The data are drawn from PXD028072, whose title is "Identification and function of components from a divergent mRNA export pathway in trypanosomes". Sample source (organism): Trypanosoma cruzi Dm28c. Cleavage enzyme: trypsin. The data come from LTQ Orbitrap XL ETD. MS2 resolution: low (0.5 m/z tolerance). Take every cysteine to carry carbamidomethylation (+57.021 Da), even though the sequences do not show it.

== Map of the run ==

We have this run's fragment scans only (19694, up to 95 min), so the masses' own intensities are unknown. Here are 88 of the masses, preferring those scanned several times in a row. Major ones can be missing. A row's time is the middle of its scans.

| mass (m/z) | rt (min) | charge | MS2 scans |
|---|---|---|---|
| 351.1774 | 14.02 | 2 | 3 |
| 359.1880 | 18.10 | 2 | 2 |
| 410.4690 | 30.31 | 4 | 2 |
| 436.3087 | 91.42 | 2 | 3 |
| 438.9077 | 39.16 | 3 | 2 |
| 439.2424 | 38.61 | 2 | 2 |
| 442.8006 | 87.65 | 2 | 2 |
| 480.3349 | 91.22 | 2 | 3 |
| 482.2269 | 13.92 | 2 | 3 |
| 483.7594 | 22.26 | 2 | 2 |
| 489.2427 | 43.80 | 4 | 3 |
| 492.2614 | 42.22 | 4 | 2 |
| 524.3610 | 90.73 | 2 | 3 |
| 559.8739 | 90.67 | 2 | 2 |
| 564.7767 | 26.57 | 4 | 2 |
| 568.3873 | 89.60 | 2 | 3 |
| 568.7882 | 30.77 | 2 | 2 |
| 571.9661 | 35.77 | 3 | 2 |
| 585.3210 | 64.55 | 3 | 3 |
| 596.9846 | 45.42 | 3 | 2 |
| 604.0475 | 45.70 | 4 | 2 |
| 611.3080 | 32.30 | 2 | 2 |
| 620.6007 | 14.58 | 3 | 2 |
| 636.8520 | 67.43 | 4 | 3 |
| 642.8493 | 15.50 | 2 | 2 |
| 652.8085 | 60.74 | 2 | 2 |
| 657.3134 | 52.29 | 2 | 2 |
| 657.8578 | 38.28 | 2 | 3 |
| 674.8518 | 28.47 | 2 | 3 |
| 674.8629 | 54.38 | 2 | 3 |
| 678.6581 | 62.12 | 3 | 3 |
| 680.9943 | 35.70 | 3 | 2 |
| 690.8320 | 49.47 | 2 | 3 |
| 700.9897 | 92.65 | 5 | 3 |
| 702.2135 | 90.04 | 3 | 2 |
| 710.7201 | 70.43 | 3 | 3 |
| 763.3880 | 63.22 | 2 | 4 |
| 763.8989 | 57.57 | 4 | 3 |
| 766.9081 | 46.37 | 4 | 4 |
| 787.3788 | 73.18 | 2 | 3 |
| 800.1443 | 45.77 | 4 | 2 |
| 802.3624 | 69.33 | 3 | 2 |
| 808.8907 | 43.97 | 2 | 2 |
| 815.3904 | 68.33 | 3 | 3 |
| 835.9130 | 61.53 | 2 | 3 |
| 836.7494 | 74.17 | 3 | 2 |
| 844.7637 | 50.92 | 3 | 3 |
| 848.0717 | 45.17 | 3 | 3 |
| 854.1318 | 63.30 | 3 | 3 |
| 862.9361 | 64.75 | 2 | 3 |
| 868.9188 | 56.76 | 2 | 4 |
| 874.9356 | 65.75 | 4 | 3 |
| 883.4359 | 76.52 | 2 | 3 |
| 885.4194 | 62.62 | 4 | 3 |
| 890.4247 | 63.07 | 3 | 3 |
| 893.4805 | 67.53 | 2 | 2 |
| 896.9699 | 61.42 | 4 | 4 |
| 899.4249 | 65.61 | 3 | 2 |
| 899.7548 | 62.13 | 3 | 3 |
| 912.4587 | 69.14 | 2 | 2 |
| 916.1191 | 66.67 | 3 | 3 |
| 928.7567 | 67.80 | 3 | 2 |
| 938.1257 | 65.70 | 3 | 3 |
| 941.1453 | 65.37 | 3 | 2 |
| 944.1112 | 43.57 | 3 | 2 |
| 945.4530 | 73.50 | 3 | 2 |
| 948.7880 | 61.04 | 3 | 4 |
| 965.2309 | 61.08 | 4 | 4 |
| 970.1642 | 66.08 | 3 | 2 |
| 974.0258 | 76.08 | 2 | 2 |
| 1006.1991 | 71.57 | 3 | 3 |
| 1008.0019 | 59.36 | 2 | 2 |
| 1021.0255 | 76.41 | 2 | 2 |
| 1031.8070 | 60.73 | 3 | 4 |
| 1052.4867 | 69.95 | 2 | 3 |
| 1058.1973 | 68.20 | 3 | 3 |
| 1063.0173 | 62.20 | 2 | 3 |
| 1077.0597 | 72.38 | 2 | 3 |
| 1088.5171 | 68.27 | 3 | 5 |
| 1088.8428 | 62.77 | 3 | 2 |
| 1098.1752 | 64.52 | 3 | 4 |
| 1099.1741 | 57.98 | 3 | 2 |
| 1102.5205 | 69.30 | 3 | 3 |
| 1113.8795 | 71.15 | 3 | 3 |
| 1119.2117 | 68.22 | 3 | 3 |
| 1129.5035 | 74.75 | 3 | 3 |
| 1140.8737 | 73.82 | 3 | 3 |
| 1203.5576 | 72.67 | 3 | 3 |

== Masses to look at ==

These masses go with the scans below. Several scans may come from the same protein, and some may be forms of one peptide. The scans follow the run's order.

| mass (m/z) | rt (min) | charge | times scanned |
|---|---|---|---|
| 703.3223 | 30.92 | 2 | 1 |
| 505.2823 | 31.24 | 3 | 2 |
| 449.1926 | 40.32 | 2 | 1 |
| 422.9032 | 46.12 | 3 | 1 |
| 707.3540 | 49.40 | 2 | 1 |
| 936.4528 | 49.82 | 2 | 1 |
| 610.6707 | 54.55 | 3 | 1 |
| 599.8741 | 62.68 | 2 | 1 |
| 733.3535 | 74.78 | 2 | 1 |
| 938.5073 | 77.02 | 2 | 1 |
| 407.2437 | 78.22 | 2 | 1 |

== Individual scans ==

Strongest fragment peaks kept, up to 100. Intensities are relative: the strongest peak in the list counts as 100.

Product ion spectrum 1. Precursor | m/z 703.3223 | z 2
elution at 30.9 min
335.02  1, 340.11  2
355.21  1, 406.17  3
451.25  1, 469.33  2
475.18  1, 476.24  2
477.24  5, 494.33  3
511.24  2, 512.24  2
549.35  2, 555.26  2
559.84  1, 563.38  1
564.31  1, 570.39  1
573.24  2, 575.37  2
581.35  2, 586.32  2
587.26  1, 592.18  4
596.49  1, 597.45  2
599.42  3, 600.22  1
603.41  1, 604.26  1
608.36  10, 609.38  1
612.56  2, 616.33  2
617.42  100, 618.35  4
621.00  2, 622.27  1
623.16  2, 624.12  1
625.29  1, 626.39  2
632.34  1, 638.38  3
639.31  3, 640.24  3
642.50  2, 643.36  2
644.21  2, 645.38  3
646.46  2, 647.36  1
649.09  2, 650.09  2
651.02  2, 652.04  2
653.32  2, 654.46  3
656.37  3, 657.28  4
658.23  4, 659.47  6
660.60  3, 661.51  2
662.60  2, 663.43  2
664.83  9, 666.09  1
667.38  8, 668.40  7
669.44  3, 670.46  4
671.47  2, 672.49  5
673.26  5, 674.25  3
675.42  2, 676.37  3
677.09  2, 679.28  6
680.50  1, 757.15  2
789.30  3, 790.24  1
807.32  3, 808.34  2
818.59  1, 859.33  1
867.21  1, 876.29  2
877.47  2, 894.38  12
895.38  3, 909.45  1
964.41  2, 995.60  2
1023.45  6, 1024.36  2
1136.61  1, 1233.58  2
Fragment ions: y11 2+ = 617.42, y8 = 894.38, y11-H2O 2+ = 608.36, y9 = 1023.45, y6 = 679.28, y4 = 477.24, y5 = 592.18, y7 = 807.32, y8 iso1 = 895.38, b5-H2O = 494.33, b6 = 599.42, y7-H2O = 789.30, y3 = 406.17, y9 iso1 = 1024.36, y6 2+ = 340.11, y7 iso1 = 808.34, b6 iso1 = 600.22, y7-H2O iso1 = 790.24
Possible identities:
* ATPLESQSDAACR - very high

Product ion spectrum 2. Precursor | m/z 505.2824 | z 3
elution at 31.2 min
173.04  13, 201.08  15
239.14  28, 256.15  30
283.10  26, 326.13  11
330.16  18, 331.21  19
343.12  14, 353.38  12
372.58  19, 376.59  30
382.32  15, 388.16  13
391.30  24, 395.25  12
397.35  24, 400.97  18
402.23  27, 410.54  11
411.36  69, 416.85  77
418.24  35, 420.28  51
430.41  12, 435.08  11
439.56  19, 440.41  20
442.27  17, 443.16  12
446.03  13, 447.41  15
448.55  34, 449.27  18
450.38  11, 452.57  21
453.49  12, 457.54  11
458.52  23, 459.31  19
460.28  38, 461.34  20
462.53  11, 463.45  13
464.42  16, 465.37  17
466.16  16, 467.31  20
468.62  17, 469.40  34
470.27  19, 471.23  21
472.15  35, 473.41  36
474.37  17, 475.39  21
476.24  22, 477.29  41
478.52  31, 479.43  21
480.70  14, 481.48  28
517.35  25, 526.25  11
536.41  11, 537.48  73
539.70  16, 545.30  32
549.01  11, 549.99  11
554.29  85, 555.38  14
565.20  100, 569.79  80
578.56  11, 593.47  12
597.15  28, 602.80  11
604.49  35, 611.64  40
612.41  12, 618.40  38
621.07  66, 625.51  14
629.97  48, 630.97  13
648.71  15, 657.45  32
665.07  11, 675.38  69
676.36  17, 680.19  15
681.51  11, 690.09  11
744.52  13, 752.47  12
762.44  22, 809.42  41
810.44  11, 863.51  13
Fragment ions: b6 = 554.29, y7 = 675.38, b9 2+ = 420.28, y14 2+ = 629.97, y6 = 618.40, y4 = 418.24, b10 2+ = 448.55, b8 2+ = 376.59, b2 = 256.15, y5 = 517.35, y8 = 762.44, y3 = 331.21, y7 iso1 = 676.36, b6 iso1 = 555.38, y9 = 863.51, b8 = 752.47, b12 2+ = 549.01
Possible identities:
* VRPGSGPTSGTVSLAK - very high

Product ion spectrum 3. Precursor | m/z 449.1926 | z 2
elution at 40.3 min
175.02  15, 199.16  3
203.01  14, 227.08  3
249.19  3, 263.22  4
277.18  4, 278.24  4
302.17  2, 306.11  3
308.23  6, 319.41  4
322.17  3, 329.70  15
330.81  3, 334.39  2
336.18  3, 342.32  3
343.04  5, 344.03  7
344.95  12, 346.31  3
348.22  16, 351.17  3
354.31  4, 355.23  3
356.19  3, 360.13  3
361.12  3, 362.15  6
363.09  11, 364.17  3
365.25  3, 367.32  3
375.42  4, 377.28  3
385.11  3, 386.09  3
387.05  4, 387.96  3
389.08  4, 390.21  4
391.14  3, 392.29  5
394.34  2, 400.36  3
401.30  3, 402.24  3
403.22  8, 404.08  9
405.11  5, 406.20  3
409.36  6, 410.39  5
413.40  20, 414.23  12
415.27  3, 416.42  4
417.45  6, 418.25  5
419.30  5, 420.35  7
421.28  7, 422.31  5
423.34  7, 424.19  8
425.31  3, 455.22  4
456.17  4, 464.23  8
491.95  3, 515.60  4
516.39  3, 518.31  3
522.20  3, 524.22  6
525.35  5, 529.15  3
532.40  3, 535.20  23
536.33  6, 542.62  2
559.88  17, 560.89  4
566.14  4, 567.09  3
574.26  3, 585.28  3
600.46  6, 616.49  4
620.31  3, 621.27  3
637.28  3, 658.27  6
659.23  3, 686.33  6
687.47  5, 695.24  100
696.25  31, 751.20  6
Fragment ions: y5 = 695.24, y5 iso1 = 696.25, y4 = 535.20, y5 2+ = 348.22, a2 = 175.02, b2 = 203.01, b3-H2O = 344.95, b3 = 363.09, y3 = 464.23, b6 = 751.20, y4 iso1 = 536.33, b3 iso1 = 364.17
Possible identities:
* AMCAWMK - very high

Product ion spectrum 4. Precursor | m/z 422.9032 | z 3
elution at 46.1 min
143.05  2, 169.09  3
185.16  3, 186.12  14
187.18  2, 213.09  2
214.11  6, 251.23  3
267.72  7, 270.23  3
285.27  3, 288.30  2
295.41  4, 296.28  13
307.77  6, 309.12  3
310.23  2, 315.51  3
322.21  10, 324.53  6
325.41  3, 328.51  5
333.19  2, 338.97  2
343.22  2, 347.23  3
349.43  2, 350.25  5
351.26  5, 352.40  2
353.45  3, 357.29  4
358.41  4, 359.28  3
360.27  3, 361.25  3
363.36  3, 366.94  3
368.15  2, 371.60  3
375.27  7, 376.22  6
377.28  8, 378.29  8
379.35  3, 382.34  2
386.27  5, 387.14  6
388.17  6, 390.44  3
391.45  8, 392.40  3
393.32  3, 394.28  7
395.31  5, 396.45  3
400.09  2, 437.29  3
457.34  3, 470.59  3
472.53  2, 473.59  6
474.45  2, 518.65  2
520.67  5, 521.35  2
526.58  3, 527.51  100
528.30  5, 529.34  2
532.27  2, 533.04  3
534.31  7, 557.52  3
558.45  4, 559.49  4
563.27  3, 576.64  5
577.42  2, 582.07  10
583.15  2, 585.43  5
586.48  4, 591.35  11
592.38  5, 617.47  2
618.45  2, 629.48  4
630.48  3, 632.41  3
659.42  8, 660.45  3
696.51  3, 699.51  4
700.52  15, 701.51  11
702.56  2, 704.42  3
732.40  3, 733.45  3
Fragment ions: y9 2+ = 527.51, a2 = 186.12, y5 2+ = 296.28, y5 = 591.35, y2 = 322.21, y4 = 534.31, b2 = 214.11, y5 iso1 = 592.38, y3 = 437.29, b7 = 733.45, y6 = 704.42
Possible identities:
* NVIHVIGPDFR - very high

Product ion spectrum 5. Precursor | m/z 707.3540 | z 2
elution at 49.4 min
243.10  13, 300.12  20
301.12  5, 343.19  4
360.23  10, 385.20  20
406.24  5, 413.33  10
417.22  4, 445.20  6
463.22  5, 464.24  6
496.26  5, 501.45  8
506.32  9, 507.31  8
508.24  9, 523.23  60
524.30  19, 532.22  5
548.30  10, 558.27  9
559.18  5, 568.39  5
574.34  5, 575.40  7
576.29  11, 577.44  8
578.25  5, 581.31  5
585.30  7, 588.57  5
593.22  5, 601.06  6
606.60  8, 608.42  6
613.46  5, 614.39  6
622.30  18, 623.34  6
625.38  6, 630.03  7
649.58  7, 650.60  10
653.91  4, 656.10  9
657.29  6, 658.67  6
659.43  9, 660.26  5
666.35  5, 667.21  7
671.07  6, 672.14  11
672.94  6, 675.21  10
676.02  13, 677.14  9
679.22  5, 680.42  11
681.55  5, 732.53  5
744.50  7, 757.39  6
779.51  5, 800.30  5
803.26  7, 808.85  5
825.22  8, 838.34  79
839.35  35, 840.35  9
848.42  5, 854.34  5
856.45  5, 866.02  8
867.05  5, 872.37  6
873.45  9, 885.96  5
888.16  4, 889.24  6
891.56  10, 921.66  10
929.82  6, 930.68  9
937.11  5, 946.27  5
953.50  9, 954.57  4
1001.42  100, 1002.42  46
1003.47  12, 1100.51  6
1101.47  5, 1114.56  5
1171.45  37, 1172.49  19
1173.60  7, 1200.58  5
Fragment ions: y8 = 1001.42, y7 = 838.34, y4 = 523.23, y8 iso1 = 1002.42, y10 = 1171.45, y7 iso1 = 839.35, b3 = 300.12, a4 = 385.20, y4 iso1 = 524.30, y10 iso1 = 1172.49, y5 = 622.30, b2 = 243.10, b5 = 576.29, b8 = 891.56, y3 = 360.23, b4 = 413.33, a5 = 548.30, b5-H2O = 558.27, b8-H2O = 873.45, y8 2+ = 501.45, y5 iso1 = 623.34, y9 = 1114.56, y3-NH3 = 343.19
Possible identities:
* LEGLYESVYNAR - very high

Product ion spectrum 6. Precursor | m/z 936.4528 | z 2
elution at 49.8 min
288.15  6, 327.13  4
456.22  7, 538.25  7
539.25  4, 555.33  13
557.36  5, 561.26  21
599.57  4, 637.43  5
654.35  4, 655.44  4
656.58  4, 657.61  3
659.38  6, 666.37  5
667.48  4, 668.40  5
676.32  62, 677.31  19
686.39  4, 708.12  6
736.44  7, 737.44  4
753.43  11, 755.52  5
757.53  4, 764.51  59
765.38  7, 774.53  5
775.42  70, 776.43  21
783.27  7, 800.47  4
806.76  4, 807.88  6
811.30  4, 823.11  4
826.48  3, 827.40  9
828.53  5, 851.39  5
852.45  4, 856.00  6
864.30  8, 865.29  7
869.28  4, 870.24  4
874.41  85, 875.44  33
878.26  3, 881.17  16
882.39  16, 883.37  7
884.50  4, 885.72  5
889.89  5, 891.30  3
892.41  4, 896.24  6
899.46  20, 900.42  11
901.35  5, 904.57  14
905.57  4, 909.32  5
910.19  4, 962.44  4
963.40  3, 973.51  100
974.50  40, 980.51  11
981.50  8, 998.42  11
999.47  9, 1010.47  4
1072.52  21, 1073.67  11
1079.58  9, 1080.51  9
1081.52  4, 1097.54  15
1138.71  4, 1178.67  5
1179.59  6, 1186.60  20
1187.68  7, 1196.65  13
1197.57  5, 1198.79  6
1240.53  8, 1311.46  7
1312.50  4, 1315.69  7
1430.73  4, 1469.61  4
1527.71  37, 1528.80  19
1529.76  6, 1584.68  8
Fragment ions: y9 = 973.51, y8 = 874.41, y7 = 775.42, y6 = 676.32, y14 2+ = 764.51, y9 iso1 = 974.50, y14 = 1527.71, y8 iso1 = 875.44, y10 = 1072.52, y7 iso1 = 776.43, y5 = 561.26, b9 = 899.46, y11 = 1186.60, y14 iso1 = 1528.80, y6 iso1 = 677.31, b11 = 1097.54, b12 = 1196.65, b10 = 998.42, y10 iso1 = 1073.67, b10-H2O = 980.51, b9 iso1 = 900.42, b11-NH3 = 1080.51, b11-H2O = 1079.58, b10 iso1 = 999.47, b10-H2O iso1 = 981.50, b16 = 1584.68, y4-H2O = 456.22, y11 iso1 = 1187.68, b8-NH3 = 783.27, y12 = 1315.69, y2 = 288.15, b12-NH3 = 1179.59, b12 iso1 = 1197.57, y13 = 1430.73, b15 = 1469.61, b7 = 686.39, b11-NH3 iso1 = 1081.52, b4-H2O = 327.13
Possible identities:
* AGSEPDENVVVVDSADLR - very high

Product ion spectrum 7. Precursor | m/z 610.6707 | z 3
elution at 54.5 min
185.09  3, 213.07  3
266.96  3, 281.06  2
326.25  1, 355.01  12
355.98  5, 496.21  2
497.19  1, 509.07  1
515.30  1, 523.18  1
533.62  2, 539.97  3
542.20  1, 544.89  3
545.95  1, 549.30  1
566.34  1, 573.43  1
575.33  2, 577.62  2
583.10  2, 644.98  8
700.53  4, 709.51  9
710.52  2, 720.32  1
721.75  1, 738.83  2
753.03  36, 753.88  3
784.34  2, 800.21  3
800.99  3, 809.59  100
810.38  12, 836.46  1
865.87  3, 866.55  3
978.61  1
Fragment ions: y14 2+ = 809.59, y13 2+ = 753.03, y12 2+ = 709.51, y11 2+ = 644.98, y12-H2O 2+ = 700.53, b2 = 213.07, y9 2+ = 544.89, a2 = 185.09, y15 2+ = 865.87, y14 3+ = 539.97
Possible identities:
* VLLSELSAESLEEVRR - very high

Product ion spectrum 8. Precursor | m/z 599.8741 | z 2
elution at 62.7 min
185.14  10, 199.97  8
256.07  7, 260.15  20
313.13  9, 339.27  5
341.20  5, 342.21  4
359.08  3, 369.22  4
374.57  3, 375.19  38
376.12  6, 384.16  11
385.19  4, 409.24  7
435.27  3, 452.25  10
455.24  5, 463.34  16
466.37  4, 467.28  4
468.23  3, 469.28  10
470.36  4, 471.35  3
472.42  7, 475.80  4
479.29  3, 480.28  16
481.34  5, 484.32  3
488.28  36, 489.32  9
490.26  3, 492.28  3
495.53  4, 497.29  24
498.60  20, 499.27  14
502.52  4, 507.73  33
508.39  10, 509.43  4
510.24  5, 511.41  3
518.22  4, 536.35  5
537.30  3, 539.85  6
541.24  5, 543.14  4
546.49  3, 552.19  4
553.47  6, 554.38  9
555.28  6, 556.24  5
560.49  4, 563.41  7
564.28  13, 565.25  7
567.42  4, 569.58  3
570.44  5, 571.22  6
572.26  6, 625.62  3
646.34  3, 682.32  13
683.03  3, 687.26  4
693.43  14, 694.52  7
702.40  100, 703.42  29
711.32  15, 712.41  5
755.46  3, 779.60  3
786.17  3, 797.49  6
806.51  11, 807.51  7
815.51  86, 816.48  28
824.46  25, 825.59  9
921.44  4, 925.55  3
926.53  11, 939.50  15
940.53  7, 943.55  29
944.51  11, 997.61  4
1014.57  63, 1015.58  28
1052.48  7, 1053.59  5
Fragment ions: y6 = 702.40, y7 = 815.51, y9 = 1014.57, y3 = 375.19, y4 = 488.28, y9 2+ = 507.73, y6 iso1 = 703.42, y8 = 943.55, y7 iso1 = 816.48, y9 iso1 = 1015.58, b8 = 824.46, b5 = 497.29, y2 = 260.15, b5-NH3 = 480.28, b7 = 711.32, b9 = 939.50, b7-H2O = 693.43, y10 2+ = 564.28, b8-H2O = 806.51, b4 = 384.16, y8 iso1 = 944.51, y8-NH3 = 926.53, b2 = 185.14, a5 = 469.28, y4 iso1 = 489.32, b8 iso1 = 825.59, b9 iso1 = 940.53, b3 = 256.07, b7-H2O iso1 = 694.52, y7-H2O = 797.49, y3 iso1 = 376.12, b5-NH3 iso1 = 481.34, b7 iso1 = 712.41, b9-H2O = 921.44, b4 iso1 = 385.19, y8-H2O = 925.55, b5-H2O = 479.29
Possible identities:
* ALAQLTLLDLK - very high

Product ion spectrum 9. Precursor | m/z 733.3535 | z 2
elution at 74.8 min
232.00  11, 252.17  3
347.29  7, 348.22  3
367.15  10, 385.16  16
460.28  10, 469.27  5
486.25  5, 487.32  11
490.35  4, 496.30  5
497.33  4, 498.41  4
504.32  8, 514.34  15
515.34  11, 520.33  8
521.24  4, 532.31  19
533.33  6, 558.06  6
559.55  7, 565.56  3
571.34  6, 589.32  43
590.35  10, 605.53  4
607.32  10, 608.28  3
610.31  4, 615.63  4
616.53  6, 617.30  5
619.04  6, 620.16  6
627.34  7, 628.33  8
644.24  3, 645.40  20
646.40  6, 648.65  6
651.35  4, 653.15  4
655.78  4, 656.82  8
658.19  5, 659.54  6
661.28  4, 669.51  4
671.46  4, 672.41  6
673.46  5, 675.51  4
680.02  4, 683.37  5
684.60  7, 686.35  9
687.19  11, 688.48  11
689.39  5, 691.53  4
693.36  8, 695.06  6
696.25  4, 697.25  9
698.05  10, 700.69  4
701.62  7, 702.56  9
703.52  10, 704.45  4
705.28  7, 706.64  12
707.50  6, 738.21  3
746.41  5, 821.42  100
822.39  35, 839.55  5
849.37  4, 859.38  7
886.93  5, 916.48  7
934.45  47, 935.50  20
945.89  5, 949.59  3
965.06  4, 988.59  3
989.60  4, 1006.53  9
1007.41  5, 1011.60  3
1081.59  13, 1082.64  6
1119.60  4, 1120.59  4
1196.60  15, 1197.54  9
Fragment ions: y7 = 821.42, y8 = 934.45, y5 = 589.32, y7 iso1 = 822.39, y8 iso1 = 935.50, b5 = 645.40, b4 = 532.31, b3 = 385.16, b4-H2O = 514.34, y10 = 1196.60, y9 = 1081.59, y4 = 460.28, b3-H2O = 367.15, y5 iso1 = 590.35, b8 = 1006.53, y10 iso1 = 1197.54, b5-NH3 = 628.33, a4 = 504.32, b7-H2O = 859.38, y3 = 347.29, b5-H2O = 627.34, y8-H2O = 916.48, y9 iso1 = 1082.64, b4 iso1 = 533.33, b5 iso1 = 646.40, y5-H2O = 571.34, b6 = 746.41, b8 iso1 = 1007.41, b9 = 1119.60, b2-H2O = 252.17
Possible identities:
* (ac)-LNDFLTMELDGR - moderate

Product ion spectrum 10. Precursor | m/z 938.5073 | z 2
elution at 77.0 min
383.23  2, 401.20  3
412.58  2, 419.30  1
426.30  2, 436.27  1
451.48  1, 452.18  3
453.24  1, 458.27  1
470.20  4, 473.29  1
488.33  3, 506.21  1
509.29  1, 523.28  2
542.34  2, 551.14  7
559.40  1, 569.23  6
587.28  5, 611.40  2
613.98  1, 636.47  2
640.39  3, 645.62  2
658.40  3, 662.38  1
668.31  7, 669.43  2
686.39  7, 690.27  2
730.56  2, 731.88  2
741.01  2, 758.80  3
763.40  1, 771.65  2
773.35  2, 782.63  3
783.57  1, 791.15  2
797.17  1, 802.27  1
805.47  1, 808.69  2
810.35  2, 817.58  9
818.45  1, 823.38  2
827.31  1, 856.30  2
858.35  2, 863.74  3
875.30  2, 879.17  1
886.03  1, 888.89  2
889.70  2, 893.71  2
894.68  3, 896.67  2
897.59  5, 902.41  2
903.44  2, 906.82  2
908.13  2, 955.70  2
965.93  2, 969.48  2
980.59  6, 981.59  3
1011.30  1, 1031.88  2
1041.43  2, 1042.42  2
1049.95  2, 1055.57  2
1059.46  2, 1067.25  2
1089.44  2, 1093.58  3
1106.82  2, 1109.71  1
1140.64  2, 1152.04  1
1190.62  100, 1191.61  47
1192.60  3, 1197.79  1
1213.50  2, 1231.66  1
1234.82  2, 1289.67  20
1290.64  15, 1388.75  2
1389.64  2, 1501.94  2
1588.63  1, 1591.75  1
Fragment ions: y10 = 1190.62, y10 iso1 = 1191.61, y11 = 1289.67, y11 iso1 = 1290.64, y7 = 817.58, b7 = 686.39, b7-H2O = 668.31, b6-H2O = 569.23, y8 = 980.59, b6 = 587.28, b5-H2O = 470.20, a7 = 658.40, y4 = 488.33, y8 iso1 = 981.59, y9 = 1093.58, b4 = 401.20, b4-H2O = 383.23, y6 = 730.56, b7-H2O iso1 = 669.43, b10 = 1059.46, y7 iso1 = 818.45
Possible identities:
* EGVDSVVPLYSELLSLR - very high

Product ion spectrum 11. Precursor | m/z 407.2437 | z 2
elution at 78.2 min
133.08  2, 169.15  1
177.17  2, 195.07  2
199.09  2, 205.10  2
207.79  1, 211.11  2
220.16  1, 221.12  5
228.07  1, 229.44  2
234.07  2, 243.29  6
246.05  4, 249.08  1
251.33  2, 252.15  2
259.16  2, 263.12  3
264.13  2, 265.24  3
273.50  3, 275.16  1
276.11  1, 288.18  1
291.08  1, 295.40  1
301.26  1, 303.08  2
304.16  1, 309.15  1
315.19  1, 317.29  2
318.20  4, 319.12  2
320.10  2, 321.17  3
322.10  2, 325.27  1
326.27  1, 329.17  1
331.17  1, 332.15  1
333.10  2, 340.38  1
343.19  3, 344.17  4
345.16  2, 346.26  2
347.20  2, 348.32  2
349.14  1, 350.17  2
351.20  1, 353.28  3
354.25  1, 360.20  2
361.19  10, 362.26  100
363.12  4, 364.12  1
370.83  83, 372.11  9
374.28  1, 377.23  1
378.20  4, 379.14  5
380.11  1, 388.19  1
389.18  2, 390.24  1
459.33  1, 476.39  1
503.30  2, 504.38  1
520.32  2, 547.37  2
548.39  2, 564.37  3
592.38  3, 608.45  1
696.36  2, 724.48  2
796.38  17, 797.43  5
Fragment ions: nothing assigned
Possible identities: no reliable match

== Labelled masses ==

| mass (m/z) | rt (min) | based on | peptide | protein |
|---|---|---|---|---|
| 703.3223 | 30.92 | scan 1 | ATPLESQSDAACR | Cysteine dioxygenase (V5BT74) |
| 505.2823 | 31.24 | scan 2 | VRPGSGPTSGTVSLAK | CFAP410 C-terminal domain-containing protein (V5DUQ3) |
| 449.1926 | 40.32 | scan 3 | AMCAWMK | Putative retrotransposon hot spot (RHS) protein (A0A2V2UW94) |
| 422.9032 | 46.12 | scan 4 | NVIHVIGPDFR | Macro domain-containing protein (V5B6W8) |
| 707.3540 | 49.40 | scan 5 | LEGLYESVYNAR | Putative retrotransposon hot spot (RHS) protein (A0A2V2UW94) |
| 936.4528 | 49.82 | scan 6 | AGSEPDENVVVVDSADLR | Macro domain-containing protein (V5B6W8) |
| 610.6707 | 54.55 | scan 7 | VLLSELSAESLEEVRR | CFAP410 C-terminal domain-containing protein (V5DUQ3) |
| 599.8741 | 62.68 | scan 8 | ALAQLTLLDLK | Cysteine dioxygenase (V5BT74) |
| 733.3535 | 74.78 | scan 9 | (ac)-LNDFLTMELDGR (uncertain) | Putative retrotransposon hot spot (RHS) protein (A0A2V2UW94), if the peptide is right |
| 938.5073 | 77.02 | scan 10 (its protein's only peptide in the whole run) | EGVDSVVPLYSELLSLR | Uncharacterized protein (V5AS61) (rests on one peptide) |
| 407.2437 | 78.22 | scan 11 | unassigned | - |

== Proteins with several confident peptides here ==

- Scans 1 and 8: 2 peptides of Cysteine dioxygenase (TCDM_01935, V5BT74). These scans cover residues 23-33 and 223-235 of its 267 residues.
- Scans 2 and 7: 2 peptides of CFAP410 C-terminal domain-containing protein (TCDM_00161, V5DUQ3). These scans cover residues 159-174 and 271-286 of its 292 residues.
- Scans 3 and 5: 2 peptides of Putative retrotransposon hot spot (RHS) protein (C4B63_119g39, A0A2V2UW94). These scans cover residues 335-346 and 589-595 of its 909 residues. Scan 9 may belong here too.
- Scans 4 and 6: 2 peptides of Macro domain-containing protein (TCDM_02264, V5B6W8). These scans cover residues 86-103 and 152-162 of its 268 residues.